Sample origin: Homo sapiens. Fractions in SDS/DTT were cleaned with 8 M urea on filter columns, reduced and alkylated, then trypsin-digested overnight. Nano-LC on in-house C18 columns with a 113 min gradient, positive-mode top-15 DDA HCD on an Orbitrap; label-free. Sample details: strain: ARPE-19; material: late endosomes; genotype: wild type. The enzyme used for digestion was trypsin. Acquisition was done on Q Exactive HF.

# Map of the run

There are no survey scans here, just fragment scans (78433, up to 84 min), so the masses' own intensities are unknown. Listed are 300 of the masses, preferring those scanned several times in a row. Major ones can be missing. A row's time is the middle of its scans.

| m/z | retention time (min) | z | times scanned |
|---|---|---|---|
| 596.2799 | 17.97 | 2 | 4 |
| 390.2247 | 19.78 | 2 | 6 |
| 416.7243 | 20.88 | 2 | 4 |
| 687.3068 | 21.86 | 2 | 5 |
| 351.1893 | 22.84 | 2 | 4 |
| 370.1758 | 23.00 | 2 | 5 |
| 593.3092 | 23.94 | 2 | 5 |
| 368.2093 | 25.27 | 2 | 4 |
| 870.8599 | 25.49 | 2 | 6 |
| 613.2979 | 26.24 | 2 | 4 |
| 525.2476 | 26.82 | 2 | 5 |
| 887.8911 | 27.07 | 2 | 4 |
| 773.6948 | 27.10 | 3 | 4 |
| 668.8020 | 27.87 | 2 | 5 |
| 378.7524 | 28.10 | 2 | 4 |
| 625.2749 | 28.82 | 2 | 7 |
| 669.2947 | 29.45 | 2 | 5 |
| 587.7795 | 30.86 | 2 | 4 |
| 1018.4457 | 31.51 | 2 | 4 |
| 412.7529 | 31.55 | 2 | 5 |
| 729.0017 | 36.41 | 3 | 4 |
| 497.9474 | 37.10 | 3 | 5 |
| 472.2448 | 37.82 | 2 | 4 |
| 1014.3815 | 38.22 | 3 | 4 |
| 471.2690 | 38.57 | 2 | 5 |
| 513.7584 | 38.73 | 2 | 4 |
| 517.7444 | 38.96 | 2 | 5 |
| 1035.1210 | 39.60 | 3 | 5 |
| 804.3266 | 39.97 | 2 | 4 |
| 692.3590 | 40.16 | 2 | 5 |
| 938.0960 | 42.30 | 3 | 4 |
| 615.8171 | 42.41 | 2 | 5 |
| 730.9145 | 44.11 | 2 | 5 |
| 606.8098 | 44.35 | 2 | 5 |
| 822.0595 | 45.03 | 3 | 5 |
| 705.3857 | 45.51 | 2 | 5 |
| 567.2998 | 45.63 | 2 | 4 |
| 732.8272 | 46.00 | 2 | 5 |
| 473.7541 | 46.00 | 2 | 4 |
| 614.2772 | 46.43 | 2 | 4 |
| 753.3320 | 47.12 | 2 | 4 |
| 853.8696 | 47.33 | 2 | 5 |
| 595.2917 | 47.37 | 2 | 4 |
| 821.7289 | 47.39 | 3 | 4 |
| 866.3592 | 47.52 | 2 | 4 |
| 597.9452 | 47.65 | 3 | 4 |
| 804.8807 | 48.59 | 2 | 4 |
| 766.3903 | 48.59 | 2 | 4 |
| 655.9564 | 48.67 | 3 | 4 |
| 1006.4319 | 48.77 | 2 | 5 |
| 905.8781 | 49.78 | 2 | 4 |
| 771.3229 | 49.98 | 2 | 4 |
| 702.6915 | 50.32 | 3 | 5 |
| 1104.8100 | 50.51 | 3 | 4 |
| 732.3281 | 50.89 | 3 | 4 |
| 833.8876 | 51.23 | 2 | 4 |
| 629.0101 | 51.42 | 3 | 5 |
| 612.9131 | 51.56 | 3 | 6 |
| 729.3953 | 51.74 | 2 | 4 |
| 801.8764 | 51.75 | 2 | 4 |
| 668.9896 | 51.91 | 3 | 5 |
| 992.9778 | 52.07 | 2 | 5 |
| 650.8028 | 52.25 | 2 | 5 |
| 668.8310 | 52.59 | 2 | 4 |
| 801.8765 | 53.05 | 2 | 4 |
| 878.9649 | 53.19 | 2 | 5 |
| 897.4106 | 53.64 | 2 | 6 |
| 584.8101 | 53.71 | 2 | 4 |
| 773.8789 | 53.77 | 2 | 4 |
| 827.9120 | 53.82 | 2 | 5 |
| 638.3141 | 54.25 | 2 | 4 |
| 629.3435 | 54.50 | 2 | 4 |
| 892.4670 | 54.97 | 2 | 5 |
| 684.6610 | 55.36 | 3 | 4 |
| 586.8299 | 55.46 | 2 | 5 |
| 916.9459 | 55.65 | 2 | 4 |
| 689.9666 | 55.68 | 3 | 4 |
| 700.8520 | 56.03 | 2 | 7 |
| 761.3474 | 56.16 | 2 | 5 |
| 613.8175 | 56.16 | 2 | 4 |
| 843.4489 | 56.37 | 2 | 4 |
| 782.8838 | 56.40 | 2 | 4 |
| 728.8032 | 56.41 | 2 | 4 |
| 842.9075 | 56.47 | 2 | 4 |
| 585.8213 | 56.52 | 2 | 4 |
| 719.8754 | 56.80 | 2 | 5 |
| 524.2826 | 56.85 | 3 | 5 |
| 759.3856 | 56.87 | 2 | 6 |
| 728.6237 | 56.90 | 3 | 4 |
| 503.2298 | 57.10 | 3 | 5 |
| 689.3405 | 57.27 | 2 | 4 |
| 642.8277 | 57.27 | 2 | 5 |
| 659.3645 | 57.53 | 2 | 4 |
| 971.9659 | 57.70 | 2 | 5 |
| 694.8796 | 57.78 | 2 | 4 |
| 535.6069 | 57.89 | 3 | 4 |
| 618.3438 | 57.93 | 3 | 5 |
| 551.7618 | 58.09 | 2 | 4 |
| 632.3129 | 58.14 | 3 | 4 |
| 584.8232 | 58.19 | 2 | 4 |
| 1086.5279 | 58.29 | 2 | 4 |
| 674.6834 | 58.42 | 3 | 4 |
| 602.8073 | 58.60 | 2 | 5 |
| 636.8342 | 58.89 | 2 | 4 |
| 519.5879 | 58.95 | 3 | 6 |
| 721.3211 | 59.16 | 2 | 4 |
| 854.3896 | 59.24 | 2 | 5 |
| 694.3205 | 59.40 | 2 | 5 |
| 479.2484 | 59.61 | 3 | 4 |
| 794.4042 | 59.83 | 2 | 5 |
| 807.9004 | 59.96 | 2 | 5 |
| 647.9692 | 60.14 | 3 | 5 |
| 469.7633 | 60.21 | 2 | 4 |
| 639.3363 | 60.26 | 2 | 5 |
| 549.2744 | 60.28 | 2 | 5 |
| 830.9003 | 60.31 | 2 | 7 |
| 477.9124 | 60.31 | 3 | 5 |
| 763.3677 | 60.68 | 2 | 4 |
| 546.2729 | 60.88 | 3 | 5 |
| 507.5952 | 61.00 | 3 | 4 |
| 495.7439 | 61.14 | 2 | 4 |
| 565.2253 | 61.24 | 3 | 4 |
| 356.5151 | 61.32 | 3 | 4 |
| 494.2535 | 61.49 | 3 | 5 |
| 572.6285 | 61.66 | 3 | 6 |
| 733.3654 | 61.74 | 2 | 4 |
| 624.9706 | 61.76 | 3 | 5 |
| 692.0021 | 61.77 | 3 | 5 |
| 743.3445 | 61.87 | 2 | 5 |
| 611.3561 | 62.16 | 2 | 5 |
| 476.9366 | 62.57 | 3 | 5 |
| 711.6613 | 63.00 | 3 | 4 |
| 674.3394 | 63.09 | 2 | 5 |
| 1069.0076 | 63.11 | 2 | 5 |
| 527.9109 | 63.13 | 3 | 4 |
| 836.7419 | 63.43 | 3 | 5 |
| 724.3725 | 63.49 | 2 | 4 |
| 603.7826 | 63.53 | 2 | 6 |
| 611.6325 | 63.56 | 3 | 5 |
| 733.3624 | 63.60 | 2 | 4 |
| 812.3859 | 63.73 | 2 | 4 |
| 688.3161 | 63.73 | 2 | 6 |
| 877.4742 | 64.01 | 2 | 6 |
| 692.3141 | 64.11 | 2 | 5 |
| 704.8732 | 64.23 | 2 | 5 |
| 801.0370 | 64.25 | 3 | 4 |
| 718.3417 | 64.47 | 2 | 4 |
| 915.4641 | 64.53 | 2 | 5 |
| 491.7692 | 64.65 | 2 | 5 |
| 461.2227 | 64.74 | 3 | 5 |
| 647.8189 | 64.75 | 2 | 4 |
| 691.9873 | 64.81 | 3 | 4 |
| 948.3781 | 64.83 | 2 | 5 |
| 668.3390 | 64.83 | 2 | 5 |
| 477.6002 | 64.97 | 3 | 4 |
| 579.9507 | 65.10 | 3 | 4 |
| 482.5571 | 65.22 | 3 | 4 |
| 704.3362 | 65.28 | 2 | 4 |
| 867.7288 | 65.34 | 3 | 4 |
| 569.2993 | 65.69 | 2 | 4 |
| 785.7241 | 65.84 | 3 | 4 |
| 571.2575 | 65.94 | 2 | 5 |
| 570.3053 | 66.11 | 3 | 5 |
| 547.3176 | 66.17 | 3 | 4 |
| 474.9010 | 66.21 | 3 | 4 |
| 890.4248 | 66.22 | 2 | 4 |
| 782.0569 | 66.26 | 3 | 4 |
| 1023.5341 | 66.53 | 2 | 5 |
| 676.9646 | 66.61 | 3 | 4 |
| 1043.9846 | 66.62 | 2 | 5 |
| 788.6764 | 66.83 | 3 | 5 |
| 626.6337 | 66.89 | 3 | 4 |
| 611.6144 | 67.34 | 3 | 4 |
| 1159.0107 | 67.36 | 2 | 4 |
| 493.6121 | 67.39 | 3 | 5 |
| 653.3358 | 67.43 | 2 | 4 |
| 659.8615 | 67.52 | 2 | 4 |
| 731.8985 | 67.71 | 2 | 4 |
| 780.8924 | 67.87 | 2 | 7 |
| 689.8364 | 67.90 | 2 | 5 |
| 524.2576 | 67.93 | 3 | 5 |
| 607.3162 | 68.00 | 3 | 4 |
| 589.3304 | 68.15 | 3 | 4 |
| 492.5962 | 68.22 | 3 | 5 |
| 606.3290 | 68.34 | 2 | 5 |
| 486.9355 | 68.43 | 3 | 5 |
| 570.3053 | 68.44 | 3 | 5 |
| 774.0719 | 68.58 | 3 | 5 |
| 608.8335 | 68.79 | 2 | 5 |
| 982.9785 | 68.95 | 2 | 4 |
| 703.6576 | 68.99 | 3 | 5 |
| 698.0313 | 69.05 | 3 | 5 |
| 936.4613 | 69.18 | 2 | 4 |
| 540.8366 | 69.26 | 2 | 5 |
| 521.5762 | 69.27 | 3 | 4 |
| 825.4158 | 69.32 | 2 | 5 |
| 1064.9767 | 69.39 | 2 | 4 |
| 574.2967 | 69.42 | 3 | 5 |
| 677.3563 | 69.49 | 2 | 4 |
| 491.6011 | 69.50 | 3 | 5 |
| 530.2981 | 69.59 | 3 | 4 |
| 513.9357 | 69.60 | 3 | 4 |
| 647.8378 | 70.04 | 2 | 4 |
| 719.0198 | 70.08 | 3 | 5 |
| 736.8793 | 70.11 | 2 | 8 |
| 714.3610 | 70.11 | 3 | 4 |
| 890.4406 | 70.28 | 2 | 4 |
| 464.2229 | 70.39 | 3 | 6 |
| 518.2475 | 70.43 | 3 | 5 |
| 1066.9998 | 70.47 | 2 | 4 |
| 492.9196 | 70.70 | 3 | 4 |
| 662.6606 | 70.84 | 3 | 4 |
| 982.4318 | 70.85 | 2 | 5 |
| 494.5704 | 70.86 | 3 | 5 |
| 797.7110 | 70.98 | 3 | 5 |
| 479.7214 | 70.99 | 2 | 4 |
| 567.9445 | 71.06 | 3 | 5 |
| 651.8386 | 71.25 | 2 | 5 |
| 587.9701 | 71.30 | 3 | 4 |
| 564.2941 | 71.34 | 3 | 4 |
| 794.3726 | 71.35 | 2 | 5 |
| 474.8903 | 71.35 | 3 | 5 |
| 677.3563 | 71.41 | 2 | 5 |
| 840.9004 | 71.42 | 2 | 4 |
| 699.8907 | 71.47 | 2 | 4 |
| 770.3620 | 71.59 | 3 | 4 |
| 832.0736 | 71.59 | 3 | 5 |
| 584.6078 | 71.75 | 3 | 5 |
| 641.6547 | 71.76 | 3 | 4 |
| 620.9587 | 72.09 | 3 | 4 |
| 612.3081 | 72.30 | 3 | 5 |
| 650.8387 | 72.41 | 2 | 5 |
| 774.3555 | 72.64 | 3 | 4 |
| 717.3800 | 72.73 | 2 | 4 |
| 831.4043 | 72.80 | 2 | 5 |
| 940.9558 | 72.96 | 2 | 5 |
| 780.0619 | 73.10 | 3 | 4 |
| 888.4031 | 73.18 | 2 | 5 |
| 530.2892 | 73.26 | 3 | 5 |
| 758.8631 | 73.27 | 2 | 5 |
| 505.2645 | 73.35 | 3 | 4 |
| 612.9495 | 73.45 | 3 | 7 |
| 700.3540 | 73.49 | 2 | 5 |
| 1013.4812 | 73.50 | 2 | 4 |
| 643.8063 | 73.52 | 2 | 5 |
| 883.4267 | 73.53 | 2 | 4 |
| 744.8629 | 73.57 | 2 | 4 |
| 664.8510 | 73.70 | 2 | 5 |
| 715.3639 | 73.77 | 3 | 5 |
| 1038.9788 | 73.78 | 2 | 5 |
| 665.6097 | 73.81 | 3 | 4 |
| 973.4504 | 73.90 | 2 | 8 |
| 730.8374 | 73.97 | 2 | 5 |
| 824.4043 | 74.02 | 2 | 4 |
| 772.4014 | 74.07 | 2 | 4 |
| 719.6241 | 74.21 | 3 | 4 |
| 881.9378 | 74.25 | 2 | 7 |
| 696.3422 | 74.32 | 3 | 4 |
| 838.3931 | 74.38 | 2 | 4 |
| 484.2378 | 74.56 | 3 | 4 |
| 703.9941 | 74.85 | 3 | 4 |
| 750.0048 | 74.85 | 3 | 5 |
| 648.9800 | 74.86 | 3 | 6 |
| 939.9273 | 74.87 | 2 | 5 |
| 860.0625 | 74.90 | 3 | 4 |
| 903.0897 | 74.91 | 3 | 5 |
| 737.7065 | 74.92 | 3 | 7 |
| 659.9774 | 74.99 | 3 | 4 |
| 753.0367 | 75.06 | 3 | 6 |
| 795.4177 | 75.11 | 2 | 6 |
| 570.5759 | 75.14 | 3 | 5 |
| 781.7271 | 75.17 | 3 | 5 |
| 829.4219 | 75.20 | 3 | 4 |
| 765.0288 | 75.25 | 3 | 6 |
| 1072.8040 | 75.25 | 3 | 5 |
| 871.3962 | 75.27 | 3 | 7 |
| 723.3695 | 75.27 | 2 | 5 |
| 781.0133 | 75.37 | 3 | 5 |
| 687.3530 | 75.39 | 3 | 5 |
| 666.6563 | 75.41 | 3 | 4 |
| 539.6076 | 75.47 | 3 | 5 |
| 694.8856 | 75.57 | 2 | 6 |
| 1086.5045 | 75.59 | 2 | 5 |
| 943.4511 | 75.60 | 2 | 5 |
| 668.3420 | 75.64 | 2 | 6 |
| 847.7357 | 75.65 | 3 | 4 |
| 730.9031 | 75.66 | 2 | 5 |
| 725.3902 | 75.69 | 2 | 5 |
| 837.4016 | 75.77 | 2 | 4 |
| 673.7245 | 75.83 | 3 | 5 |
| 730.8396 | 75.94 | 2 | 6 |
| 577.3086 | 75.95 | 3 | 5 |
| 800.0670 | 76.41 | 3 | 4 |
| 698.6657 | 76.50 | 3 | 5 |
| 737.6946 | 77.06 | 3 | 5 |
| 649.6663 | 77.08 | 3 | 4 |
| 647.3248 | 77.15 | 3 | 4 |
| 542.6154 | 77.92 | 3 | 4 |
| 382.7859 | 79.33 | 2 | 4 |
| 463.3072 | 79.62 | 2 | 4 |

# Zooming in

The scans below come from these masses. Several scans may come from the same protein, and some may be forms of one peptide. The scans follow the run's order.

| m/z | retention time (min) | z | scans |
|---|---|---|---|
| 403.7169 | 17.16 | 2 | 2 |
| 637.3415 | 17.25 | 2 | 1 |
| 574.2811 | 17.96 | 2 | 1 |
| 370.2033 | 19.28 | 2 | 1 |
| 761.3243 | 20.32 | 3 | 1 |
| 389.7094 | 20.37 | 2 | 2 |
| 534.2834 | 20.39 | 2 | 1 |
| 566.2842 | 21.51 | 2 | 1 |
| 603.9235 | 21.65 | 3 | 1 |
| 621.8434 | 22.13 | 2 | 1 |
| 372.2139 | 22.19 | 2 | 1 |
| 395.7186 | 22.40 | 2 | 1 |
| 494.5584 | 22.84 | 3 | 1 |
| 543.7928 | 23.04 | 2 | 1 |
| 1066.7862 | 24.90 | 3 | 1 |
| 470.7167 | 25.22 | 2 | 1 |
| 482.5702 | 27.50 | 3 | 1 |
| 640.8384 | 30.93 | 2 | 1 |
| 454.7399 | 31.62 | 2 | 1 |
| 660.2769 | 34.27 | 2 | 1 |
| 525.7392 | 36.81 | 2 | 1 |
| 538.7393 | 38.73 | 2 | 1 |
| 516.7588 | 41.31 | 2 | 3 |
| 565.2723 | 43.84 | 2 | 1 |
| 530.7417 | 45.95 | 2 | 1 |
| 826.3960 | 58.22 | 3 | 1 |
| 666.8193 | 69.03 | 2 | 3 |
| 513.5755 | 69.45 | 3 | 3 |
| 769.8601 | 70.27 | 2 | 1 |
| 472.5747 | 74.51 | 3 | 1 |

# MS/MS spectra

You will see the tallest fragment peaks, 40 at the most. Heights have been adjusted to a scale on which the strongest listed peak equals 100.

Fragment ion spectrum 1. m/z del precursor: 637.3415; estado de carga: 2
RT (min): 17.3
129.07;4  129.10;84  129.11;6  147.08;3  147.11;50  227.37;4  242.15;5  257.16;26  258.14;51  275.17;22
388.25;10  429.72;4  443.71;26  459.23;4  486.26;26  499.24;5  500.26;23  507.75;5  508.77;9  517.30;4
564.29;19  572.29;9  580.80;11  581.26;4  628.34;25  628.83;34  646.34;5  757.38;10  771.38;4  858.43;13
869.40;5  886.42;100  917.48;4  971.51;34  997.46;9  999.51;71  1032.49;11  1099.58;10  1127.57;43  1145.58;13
Suggested sequence: IKDRDEEIQK (prob. 0.99)
Ions assigned:
129.10: y1-H2O
129.11: R immonium
147.11: y1
242.15: internal IQ
257.16: y2-H2O
258.14: y2-NH3
275.17: y2
388.25: y3
443.71: b7^2+
459.23: y7^2+
500.26: b8^2+
507.75: y8-H2O^2+
517.30: y4
564.29: b9^2+
572.29: y9-NH3^2+
580.80: y9^2+
628.34: b5
628.83: precursor-NH3^2+
646.34: y5
757.38: b6
858.43: a7
869.40: b7-NH3
886.42: b7
971.51: a8
999.51: b8
1032.49: y8
1099.58: a9
1127.57: b9

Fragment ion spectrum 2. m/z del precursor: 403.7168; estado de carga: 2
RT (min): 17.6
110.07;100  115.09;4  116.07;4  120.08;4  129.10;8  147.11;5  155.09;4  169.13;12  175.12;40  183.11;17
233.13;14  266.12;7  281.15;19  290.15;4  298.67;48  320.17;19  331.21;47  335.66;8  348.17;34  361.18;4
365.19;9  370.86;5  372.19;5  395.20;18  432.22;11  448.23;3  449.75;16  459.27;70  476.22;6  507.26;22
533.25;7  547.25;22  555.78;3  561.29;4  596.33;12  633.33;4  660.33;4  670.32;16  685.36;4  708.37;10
Suggested sequence: (pyro)-QVHQGVR (prob. 0.99)
Ions assigned:
110.07: H immonium
175.12: y1
183.11: a2
266.12: internal HQ
298.67: y5^2+
320.17: a3
331.21: y3
348.17: b3
365.19: internal VHQ
395.20: precursor-NH3^2+
448.23: a4
459.27: y4
476.22: b4
533.25: b5
596.33: y5

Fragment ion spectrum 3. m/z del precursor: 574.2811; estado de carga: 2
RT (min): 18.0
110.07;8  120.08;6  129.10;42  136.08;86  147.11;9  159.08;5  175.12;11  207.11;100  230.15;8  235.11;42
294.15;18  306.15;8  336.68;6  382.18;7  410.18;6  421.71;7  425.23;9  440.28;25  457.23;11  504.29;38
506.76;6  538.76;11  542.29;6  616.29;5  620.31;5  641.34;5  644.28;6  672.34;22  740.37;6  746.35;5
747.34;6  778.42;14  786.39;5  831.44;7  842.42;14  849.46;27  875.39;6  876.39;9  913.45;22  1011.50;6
Suggested sequence: AYASNHPIM(ox)K (prob. 0.99)
Ions assigned:
110.07: H immonium
129.10: y1-H2O
136.08: Y immonium
147.11: y1
159.08: internal AS
207.11: a2
230.15: y2-CH4SO
235.11: b2
294.15: y2
306.15: b3
410.18: internal ASNH
421.71: y7^2+
425.23: y8-CH4SO^2+
440.28: y4-CH4SO
457.23: y8^2+
504.29: y4
506.76: y9-CH4SO^2+
538.76: y9^2+
616.29: a6
641.34: y5
644.28: b6
778.42: y7-CH4SO
842.42: y7
849.46: y8-CH4SO
913.45: y8

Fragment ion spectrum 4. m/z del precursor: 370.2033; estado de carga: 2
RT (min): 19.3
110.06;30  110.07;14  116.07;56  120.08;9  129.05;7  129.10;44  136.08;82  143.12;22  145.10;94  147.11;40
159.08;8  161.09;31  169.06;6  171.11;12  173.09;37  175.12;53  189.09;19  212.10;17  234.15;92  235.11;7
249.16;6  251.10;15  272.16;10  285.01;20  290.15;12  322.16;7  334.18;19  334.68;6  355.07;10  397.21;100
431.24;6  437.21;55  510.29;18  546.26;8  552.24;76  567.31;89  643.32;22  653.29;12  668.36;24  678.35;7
Suggested sequence: ATGIYSK (prob. 0.99)
Ions assigned:
129.10: y1-H2O
136.08: Y immonium
143.12: internal GI-CO
145.10: a2
147.11: y1
159.08: internal TG
171.11: internal GI
173.09: b2
212.10: b3-H2O
234.15: y2
251.10: internal YS
272.16: internal TGI
334.18: internal GIY
334.68: y6^2+
397.21: y3
510.29: y4
567.31: y5
668.36: y6

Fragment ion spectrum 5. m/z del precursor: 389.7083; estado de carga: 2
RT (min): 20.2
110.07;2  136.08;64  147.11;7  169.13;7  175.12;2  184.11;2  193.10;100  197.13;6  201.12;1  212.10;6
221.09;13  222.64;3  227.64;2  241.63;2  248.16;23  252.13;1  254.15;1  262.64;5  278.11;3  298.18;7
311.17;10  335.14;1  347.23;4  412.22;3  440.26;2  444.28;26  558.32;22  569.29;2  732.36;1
Suggested sequence: GYNPVTK (prob. 0.99)
Ions assigned:
136.08: Y immonium
147.11: y1
169.13: internal PV-CO
184.11: internal NP-CO
193.10: a2
197.13: internal PV
201.12: internal VT
212.10: internal NP
221.09: b2
222.64: y4^2+
248.16: y2
278.11: internal YN
298.18: internal PVT
311.17: internal NPV
335.14: b3
347.23: y3
412.22: internal NPVT
444.28: y4
558.32: y5

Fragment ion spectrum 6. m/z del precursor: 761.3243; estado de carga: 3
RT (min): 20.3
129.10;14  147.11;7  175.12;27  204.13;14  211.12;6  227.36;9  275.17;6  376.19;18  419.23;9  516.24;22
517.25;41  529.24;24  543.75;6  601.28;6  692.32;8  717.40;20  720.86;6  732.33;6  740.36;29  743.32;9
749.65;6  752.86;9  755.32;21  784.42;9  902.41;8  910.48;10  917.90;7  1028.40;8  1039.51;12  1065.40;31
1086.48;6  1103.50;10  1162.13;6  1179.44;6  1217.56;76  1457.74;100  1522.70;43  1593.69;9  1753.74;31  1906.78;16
Suggested sequence: AREGDC(cam)GFGDGGPSGASGRDNSR (prob. 0.90)
Ions assigned:
175.12: y1
211.12: b2-NH3
376.19: y3
529.24: b5
543.75: y11-NH3^2+
755.32: precursor-H2O^3+
902.41: y9-NH3
1065.40: b10
1086.48: y11-NH3
1103.50: y11
1179.44: b12
1217.56: y13
1593.69: y17
1753.74: y18
1906.78: b20

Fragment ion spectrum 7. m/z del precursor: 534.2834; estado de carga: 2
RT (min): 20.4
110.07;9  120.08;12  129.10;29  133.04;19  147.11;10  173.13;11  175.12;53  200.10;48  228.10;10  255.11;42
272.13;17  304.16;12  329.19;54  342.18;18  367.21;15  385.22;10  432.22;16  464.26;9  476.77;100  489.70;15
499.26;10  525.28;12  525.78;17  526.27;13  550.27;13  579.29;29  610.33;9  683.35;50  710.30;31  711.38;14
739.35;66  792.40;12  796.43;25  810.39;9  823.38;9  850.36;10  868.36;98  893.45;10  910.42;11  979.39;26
Suggested sequence: DRLPQEPGR (prob. 0.99)
Ions assigned:
175.12: y1
255.11: b2-NH3
272.13: b2
329.19: y3
342.18: y6^2+
367.21: b3-H2O
385.22: b3
464.26: b4-H2O
476.77: y8^2+
525.28: precursor-H2O^2+
610.33: b5
683.35: y6
796.43: y7
893.45: b8

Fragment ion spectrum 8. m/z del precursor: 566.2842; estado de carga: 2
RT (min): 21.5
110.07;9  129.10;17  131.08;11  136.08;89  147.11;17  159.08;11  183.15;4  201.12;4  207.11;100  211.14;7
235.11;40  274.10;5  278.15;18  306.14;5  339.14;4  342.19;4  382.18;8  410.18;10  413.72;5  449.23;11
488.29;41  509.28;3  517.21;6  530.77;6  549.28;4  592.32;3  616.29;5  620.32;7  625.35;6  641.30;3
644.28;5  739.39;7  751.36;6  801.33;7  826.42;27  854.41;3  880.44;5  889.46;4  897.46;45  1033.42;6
Compared with scan 3, this peptide measures about 15.99 Da lighter. Shared peaks include scan 3's b2, b3, b6 and y1. Moved by the same mass, divided by the ion's charge: scan 3's y2 to 278.15, y4 to 488.29, y5 to 625.35, y7 to 826.42, y7^2+ to 413.72.
Suggested sequence: AYASNHPIMK (prob. 0.99)
Ions assigned:
110.07: H immonium
129.10: y1-H2O
131.08: internal AS-CO
136.08: Y immonium
147.11: y1
159.08: internal AS
183.15: internal PI-CO
207.11: a2
211.14: internal PI
235.11: b2
278.15: y2
306.14: b3
339.14: internal SNH
342.19: internal PIM
410.18: internal ASNH
413.72: y7^2+
449.23: y8^2+
488.29: y4
530.77: y9^2+
616.29: a6
625.35: y5
644.28: b6
739.39: y6
826.42: y7
854.41: b8
880.44: y8-NH3
897.46: y8

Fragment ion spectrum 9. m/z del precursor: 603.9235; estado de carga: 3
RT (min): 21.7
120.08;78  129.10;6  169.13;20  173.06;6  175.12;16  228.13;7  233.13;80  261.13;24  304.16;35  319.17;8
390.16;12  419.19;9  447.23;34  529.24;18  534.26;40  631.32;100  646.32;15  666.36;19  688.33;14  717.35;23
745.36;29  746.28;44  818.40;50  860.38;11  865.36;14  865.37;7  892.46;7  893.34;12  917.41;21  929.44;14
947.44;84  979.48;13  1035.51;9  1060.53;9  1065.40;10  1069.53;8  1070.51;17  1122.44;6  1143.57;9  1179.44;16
Compared with scan 6, the neutral mass is about 472.20 Da lighter. Recurring here: that scan's b5, b10, b12 and y1. Moved by the same mass: that scan's y13 to 745.36 (y9 here).
Suggested sequence: AREGDC(cam)GFGDGGPSGASGR (prob. 0.99)
Ions assigned:
120.08: F immonium
173.06: internal GD
175.12: y1
319.17: y3
447.23: y5
529.24: b5
534.26: y6
631.32: y7
688.33: y8
745.36: y9
746.28: b7
860.38: y10
917.41: y11
1065.40: b10
1122.44: b11
1179.44: b12
Looks chimeric with: M(ox)IETAQVDER (2+), giving b2 261.13, y2 304.16, y3 419.19, y5 646.32, y6 717.35, y7 818.40, y8 947.44, y9 1060.53

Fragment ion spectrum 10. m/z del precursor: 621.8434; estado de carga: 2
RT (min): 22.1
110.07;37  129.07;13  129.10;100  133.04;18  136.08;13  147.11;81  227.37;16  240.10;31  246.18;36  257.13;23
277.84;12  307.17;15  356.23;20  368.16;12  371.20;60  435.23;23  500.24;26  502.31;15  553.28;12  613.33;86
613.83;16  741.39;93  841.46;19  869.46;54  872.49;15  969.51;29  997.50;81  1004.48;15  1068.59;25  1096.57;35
Suggested sequence: RVDELQQQVK (prob. 0.99)
Ions assigned:
129.10: y1-H2O
147.11: y1
246.18: y2
307.17: b5^2+
356.23: y3-H2O
371.20: b3
435.23: b7^2+
500.24: b4
613.33: b5
741.39: b6
869.46: b7
872.49: y7
969.51: y8-H2O
997.50: b8
1096.57: b9

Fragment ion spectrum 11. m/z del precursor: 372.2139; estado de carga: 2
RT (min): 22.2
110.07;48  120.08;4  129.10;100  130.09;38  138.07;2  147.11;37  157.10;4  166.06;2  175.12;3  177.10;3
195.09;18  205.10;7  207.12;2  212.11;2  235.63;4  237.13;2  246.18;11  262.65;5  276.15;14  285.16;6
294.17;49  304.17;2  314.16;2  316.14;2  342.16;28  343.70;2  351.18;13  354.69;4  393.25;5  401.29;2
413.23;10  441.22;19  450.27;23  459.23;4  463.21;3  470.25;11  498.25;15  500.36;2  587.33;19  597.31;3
Suggested sequence: GVHGFVK (prob. 0.99)
Ions assigned:
110.07: H immonium
120.08: F immonium
129.10: a2
130.09: y1-NH3
147.11: y1
157.10: b2
177.10: internal GF-CO
195.09: internal HG
205.10: internal GF
237.13: internal VH
246.18: y2
276.15: b3-H2O
294.17: y5^2+
304.17: internal GFV
342.16: internal HGF
343.70: y6^2+
351.18: b4
393.25: y3
441.22: internal VHGF
450.27: y4
470.25: a5
498.25: b5
587.33: y5
597.31: b6

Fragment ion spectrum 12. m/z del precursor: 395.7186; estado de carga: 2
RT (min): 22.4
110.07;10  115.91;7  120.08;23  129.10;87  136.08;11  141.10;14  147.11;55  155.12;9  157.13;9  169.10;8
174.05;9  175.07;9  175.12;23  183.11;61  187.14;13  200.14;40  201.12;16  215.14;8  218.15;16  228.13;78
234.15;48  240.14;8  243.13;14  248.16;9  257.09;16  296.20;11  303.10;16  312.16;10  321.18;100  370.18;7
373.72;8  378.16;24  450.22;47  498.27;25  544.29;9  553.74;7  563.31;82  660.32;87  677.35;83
Suggested sequence: LNLESSK (prob. 0.99)
Ions assigned:
129.10: y1-H2O
147.11: y1
175.07: internal SS
200.14: a2
215.14: internal LE-CO
228.13: b2
234.15: y2
243.13: internal LE
321.18: y3
450.22: y4
563.31: y5
660.32: y6-NH3
677.35: y6

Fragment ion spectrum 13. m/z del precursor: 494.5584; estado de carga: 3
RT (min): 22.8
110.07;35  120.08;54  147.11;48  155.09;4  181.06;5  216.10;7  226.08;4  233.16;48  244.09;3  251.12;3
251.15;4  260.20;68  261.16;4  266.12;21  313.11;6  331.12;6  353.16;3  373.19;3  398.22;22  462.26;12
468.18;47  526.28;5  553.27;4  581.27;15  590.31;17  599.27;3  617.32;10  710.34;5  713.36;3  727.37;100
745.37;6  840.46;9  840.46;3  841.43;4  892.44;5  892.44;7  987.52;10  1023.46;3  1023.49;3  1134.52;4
Suggested sequence: ENSQMFQGRPC(cam)K (prob. 0.99)
Ions assigned:
120.08: F immonium
147.11: y1
216.10: a2
226.08: b2-H2O
244.09: b2
313.11: b3-H2O
331.12: b3
373.19: y6^2+
617.32: y5
745.37: y6
892.44: y7
1023.49: y8
1134.52: y9-NH3

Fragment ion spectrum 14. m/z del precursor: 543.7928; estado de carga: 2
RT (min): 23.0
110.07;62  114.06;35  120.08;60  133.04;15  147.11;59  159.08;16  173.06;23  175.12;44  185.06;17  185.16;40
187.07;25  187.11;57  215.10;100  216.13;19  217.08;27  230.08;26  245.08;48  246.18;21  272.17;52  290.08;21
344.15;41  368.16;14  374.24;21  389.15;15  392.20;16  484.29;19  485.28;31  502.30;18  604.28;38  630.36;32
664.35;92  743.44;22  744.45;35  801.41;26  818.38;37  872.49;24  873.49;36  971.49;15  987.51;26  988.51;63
Compared with scan 10, this peptide measures about 156.10 Da lighter. The peaks in common include scan 10's y1, y2 and y7. Moved by the same mass: scan 10's b3 to 215.10 (b2 here), b4 to 344.15 (b3 here).
Suggested sequence: VDELQQQVK (prob. 0.99)
Ions assigned:
147.11: y1
187.11: a2
215.10: b2
246.18: y2
344.15: b3
374.24: y3
484.29: y4-H2O
485.28: y4-NH3
502.30: y4
630.36: y5
743.44: y6
872.49: y7
987.51: y8

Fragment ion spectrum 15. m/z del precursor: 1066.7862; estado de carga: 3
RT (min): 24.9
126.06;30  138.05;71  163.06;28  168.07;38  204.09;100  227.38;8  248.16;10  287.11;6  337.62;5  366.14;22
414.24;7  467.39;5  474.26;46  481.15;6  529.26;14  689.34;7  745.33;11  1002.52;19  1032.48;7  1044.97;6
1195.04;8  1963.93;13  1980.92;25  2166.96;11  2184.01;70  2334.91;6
Suggested sequence: GKDLDTDFTNN(HexNAc2Hex5)ASQPETK as its M+1 isotope (prob. 0.90)
Ions assigned:
138.05: ox HexNAc fragment
168.07: ox HexNAc-2H2O
204.09: ox HexNAc
248.16: y2
366.14: ox HexHexNAc
414.24: b4
474.26: y4
529.26: b5
689.34: y6
745.33: b7
1980.92: Y0
2184.01: Y1

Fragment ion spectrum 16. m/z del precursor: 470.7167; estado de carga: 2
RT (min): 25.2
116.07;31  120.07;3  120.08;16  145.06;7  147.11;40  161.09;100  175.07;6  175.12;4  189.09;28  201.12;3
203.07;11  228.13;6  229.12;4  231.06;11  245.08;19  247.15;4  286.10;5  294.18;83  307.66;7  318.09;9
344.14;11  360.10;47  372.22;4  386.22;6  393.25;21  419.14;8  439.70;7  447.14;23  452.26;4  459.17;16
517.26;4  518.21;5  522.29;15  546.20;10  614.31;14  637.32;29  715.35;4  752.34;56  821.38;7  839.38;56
Suggested sequence: TSDDEVFK (prob. 0.99)
Ions assigned:
120.08: F immonium
147.11: y1
161.09: a2
175.07: internal SD-CO
189.09: b2
201.12: internal EV-CO
203.07: internal SD
229.12: internal EV
231.06: internal DD
245.08: internal DE
247.15: internal VF
286.10: b3-H2O
294.18: y2
318.09: internal SDD
344.14: internal DEV
360.10: internal DDE
393.25: y3
419.14: b4
447.14: internal SDDE
459.17: internal DDEV
522.29: y4
637.32: y5
752.34: y6
839.38: y7

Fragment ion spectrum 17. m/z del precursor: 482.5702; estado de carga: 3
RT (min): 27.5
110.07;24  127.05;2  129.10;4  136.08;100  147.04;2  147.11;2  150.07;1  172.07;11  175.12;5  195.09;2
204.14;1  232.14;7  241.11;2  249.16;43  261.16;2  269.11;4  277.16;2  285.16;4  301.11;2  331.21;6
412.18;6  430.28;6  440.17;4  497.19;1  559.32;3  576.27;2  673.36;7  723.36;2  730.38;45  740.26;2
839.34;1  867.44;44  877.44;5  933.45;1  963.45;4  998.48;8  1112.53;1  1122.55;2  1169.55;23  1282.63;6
Suggested sequence: YIGNMHGNEVVGR (prob. 0.99)
Ions assigned:
110.07: H immonium
136.08: Y immonium
172.07: internal GN
175.12: y1
195.09: internal HG
232.14: y2
241.11: internal MH-CO
249.16: a2
269.11: internal MH
277.16: b2
285.16: internal IGN
301.11: internal GNE
331.21: y3
430.28: y4
440.17: internal GNMH
559.32: y5
576.27: y11-H2O^2+
673.36: y6
730.38: y7
867.44: y8
998.48: y9
1112.53: y10
1169.55: y11
1282.63: y12

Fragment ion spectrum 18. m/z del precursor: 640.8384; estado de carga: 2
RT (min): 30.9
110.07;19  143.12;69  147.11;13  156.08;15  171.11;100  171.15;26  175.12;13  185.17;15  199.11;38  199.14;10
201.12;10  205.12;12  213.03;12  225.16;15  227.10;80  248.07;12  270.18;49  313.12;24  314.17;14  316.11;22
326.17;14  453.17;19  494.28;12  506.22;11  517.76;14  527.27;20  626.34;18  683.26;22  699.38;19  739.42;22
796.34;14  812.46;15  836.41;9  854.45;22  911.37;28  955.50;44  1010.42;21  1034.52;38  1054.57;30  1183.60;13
Suggested sequence: PEVTDLVHNTR (prob. 0.90)
Ions assigned:
110.07: H immonium
175.12: y1
199.11: a2
227.10: b2
326.17: b3
527.27: y4
626.34: y5
739.42: y6
854.45: y7
955.50: y8
1054.57: y9
1183.60: y10

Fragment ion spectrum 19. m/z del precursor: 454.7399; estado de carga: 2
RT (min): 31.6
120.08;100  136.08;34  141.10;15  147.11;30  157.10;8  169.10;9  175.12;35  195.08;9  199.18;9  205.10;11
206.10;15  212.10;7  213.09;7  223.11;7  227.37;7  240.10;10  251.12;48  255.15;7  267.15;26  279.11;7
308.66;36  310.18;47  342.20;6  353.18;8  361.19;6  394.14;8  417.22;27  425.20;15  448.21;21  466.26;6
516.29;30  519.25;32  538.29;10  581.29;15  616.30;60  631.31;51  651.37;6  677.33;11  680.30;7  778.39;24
Suggested sequence: QELIDYK (prob. 0.99)
Ions assigned:
136.08: Y immonium
147.11: y1
240.10: b2-H2O
310.18: y2
342.20: internal LID
353.18: b3-H2O
425.20: y3
466.26: b4-H2O
538.29: y4
581.29: b5-H2O
651.37: y5
Looks chimeric with: MFDVGGQR (2+), giving y1 175.12, b2 279.11, b3 394.14, y4 417.22, y5 516.29, y6 631.31, y7 778.39

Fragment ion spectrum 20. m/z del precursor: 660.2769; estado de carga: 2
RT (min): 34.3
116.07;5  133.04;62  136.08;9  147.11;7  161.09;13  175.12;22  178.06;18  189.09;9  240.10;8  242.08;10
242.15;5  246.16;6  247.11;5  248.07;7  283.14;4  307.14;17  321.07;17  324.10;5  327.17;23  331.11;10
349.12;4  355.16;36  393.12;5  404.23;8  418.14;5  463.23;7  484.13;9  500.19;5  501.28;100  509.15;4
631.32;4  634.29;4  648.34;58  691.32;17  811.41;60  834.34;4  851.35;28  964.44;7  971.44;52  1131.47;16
Suggested sequence: TSC(cam)C(cam)YFPSAAR (prob. 0.99)
Ions assigned:
133.04: C(cam) immonium
136.08: Y immonium
161.09: a2
175.12: y1
189.09: b2
246.16: y2
248.07: internal SC(cam)
321.07: internal C(cam)C(cam)
324.10: internal C(cam)Y
327.17: internal PSAA
331.11: b3-H2O
349.12: b3
404.23: y4
484.13: internal C(cam)C(cam)Y
501.28: y5
509.15: b4
631.32: y6-NH3
648.34: y6
811.41: y7
971.44: y8
1131.47: y9

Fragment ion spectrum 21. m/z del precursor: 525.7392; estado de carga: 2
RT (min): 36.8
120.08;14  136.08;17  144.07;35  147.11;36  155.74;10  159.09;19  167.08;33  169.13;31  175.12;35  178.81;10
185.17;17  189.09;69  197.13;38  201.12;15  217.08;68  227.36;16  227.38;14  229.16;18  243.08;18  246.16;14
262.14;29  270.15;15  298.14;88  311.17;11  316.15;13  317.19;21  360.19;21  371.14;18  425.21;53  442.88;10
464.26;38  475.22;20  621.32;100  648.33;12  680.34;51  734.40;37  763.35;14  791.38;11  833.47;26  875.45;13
Suggested sequence: (pyro)-QMQSEFAAR (prob. 0.99)
Ions assigned:
120.08: F immonium
175.12: y1
243.08: b2
246.16: y2
317.19: y3
371.14: b3
464.26: y4
680.34: y6
791.38: y7-NH3

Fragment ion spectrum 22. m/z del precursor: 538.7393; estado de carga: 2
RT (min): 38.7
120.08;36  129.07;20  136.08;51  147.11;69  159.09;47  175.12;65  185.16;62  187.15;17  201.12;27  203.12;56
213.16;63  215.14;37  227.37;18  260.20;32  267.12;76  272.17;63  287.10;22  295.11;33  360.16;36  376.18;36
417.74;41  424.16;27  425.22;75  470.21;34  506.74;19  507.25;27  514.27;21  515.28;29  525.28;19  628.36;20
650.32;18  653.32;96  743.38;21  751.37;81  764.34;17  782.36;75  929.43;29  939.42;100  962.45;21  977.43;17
Suggested sequence: M(ox)FEIDYSR (prob. 0.99)
Ions assigned:
120.08: F immonium
136.08: Y immonium
175.12: y1
267.12: a2
295.11: b2
360.16: b3-CH4SO
424.16: b3
425.22: y3
506.74: precursor-CH4SO^2+
653.32: y5
782.36: y6
929.43: y7

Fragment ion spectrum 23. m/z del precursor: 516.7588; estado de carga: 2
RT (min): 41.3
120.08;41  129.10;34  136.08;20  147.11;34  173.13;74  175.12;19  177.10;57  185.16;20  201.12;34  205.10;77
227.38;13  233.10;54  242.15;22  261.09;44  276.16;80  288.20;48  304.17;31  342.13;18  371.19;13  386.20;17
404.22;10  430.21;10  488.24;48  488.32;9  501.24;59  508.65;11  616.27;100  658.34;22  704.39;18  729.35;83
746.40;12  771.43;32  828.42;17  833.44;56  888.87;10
Suggested sequence: GFVLDATD(-h2o)GR (prob. 0.50) or GFVLDAT(-h2o)DGR (prob. 0.40)
Too few site-determining ions to place the modification firmly.
Ions assigned, taking the likeliest candidate:
120.08: F immonium
175.12: y1
177.10: a2
205.10: b2
304.17: b3
430.21: y4
501.24: y5
616.27: y6
729.35: y7
828.42: y8

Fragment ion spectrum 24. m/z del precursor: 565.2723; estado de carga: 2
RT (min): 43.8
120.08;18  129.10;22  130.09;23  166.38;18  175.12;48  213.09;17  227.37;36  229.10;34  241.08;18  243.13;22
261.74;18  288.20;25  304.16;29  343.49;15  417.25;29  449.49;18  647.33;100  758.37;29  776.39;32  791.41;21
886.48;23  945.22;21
Suggested sequence: (pyro)-QELETELER (prob. 0.99)
Ions assigned:
175.12: y1
213.09: a2
241.08: b2
304.16: y2
417.25: y3
647.33: y5
758.37: y6-H2O
776.39: y6

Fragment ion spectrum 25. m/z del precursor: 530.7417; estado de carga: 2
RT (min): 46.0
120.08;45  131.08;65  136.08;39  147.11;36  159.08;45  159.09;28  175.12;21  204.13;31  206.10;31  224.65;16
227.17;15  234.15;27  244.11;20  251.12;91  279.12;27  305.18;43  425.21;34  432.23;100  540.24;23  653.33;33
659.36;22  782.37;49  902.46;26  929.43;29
Relative to scan 22, the neutral mass is about 16.00 Da lighter. The peaks in common include scan 22's y1, y3, y5, y6 and y7. Shifted by that mass: scan 22's b2 to 279.12.
Suggested sequence: MFEIDYSR (prob. 0.99)
Ions assigned:
120.08: F immonium
136.08: Y immonium
175.12: y1
251.12: a2
279.12: b2
425.21: y3
540.24: y4
653.33: y5
782.37: y6
929.43: y7

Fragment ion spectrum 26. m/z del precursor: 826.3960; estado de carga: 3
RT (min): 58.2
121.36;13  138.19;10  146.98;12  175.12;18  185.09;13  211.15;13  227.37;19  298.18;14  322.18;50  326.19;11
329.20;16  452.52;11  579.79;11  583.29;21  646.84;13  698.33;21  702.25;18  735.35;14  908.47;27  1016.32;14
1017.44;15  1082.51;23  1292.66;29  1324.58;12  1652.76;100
Suggested sequence: TTLPQDC(cam)SNPAPLSSPLN(deam)GVHDR (prob. 0.90)
Ions assigned:
175.12: y1
185.09: b2-H2O
298.18: b3-H2O
583.29: y5
646.84: y12^2+
698.33: y6
702.25: internal PQDC(cam)SN
908.47: y8
1017.44: b9
1082.51: y10
1292.66: y12

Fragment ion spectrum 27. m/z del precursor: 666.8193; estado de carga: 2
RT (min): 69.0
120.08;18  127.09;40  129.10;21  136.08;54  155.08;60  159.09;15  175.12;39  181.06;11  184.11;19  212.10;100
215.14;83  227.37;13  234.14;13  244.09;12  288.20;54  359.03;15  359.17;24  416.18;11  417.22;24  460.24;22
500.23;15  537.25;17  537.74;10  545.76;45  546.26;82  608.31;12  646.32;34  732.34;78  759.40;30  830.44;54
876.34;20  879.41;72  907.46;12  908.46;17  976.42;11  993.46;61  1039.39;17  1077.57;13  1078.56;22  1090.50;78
Suggested sequence: ELPNFWEQNR (prob. 0.99)
Ions assigned:
120.08: F immonium
159.09: W immonium
175.12: y1
184.11: internal PN-CO
212.10: internal PN
215.14: a2
359.17: internal PNF
417.22: y3
537.25: y8-NH3^2+
545.76: y8^2+
546.26: y4
732.34: y5
879.41: y6
976.42: y7-NH3
993.46: y7
1090.50: y8

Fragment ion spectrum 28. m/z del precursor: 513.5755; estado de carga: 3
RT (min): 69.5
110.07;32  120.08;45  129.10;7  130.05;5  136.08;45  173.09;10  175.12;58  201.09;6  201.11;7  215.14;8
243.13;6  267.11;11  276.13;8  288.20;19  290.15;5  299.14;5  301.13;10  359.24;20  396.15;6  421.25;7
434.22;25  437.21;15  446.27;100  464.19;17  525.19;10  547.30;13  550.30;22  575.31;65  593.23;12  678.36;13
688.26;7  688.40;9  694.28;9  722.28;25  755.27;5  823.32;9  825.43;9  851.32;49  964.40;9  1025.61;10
Suggested sequence: YYHEEELESALR (prob. 0.99)
Ions assigned:
110.07: H immonium
136.08: Y immonium
175.12: y1
215.14: internal EL-CO
243.13: internal EL
267.11: internal HE
288.20: y2
299.14: a2
301.13: internal YH
359.24: y3
396.15: internal HEE
446.27: y4
464.19: b3
525.19: internal HEEE
575.31: y5
593.23: b4
688.40: y6
694.28: a5
722.28: b5
823.32: a6
851.32: b6
964.40: b7
Looks chimeric with: EAFQLFDR (2+), giving b2 201.09, y2 290.15, y3 437.21, y4 550.30, y5 678.36, y6 825.43

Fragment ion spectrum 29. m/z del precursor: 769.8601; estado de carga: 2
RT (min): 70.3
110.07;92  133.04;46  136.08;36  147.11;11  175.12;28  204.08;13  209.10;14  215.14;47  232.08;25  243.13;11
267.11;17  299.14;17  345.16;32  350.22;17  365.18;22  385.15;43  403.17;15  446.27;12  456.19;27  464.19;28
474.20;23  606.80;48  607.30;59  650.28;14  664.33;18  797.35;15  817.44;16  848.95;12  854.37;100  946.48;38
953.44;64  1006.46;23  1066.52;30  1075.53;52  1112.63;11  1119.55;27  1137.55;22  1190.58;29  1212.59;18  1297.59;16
Same neutral mass as scan 28, at another charge. Recurring here: that scan's b3, y1 and y4.
Suggested sequence: YYHEEELESALR (prob. 0.99)
Ions assigned:
110.07: H immonium
136.08: Y immonium
175.12: y1
299.14: a2
446.27: y4
464.19: b3
606.80: y10^2+
607.30: y10^2+ 13C
817.44: y7
946.48: y8
1075.53: y9
1212.59: y10
Looks chimeric with: EIC(cam)ALVGFC(cam)DEVK (2+), giving y1 147.11, b2 243.13, b3 403.17, b4 474.20, y5 650.28, y6 797.35, y7 854.37, y8 953.44, y9 1066.52, y10 1137.55, y11 1297.59

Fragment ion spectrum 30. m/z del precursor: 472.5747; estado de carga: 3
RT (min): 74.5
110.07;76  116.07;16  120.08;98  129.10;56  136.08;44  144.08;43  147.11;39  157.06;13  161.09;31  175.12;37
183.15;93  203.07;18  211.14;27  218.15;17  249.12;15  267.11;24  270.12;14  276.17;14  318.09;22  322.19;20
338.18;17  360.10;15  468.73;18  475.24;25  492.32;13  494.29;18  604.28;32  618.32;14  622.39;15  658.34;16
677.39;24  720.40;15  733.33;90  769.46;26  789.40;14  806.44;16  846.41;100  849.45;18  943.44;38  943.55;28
Suggested sequence: TSDDEVFKYLAK (prob. 0.90)
Ions assigned:
120.08: F immonium
129.10: y1-H2O
136.08: Y immonium
147.11: y1
161.09: a2
218.15: y2
318.09: internal SDD
360.10: internal DDE
494.29: y4
622.39: y5
769.46: y6

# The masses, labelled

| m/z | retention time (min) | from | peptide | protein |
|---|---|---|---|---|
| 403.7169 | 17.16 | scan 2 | (pyro)-QVHQGVR | CPD |
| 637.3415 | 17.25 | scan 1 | IKDRDEEIQK | GOLGA5 |
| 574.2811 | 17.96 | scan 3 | AYASNHPIM(ox)K | CPD |
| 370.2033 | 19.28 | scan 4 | ATGIYSK | CPD |
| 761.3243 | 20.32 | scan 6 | AREGDC(cam)GFGDGGPSGASGRDNSR | CPD |
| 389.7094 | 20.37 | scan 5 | GYNPVTK | CPD |
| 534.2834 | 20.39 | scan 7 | DRLPQEPGR | GOLM1 |
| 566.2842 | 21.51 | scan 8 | AYASNHPIMK | CPD |
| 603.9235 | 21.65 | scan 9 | AREGDC(cam)GFGDGGPSGASGR | CPD |
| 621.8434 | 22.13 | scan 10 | RVDELQQQVK | GOLGA5 |
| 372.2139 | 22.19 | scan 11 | GVHGFVK | CPD |
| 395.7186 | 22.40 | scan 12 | LNLESSK | GOLGA5 |
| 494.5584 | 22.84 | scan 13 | ENSQMFQGRPC(cam)K | CPD |
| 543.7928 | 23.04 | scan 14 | VDELQQQVK | GOLGA5 |
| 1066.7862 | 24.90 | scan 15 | GKDLDTDFTNN(HexNAc2Hex5)ASQPETK as its M+1 isotope | CPD |
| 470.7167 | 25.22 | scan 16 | TSDDEVFK | CPD |
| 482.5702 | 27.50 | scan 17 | YIGNMHGNEVVGR | CPD |
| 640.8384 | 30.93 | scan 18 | PEVTDLVHNTR | CPD |
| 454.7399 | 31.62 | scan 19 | QELIDYK | GOLGA5 |
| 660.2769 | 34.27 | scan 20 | TSC(cam)C(cam)YFPSAAR | CPD |
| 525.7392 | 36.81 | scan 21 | (pyro)-QMQSEFAAR | GOLGA5 |
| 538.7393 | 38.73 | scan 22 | M(ox)FEIDYSR | GLB1 |
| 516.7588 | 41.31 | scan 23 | GFVLDATD(-h2o)GR (site uncertain) | CPD |
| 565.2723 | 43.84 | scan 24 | (pyro)-QELETELER | GOLGA5 |
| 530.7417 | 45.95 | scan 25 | MFEIDYSR | GLB1 |
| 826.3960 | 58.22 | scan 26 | TTLPQDC(cam)SNPAPLSSPLN(deam)GVHDR | GLB1 |
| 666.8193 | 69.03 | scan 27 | ELPNFWEQNR | CPD |
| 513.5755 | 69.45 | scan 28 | YYHEEELESALR | CPD |
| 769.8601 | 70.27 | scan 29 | YYHEEELESALR | CPD |
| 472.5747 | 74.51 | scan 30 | TSDDEVFKYLAK | CPD |

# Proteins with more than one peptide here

- Scans 1, 10, 12, 14, 19, 21 and 24: 7 peptides of Golgin subfamily A member 5 (GOLGA5, Q8TBA6). These scans cover residues 370-378, 406-415, 419-432, 529-537 and 560-569 of its 731 residues.
- Scans 2, 3, 4, 5, 6, 8, 9, 11, 13, 15, 16, 17, 18, 20, 23, 27, 28, 29 and 30: 17 peptides of Carboxypeptidase D (CPD, O75976). These scans cover residues 58-69, 190-212, 275-303, 559-571, 589-599, 710-721, 773-782, 791-807, 848-854, 1060-1077, 1182-1192 and 1214-1220 of its 1380 residues.
- Scans 22, 25 and 26: 2 peptides of Beta-galactosidase (GLB1, P16278). These scans cover residues 31-38 and 420-442 of its 677 residues.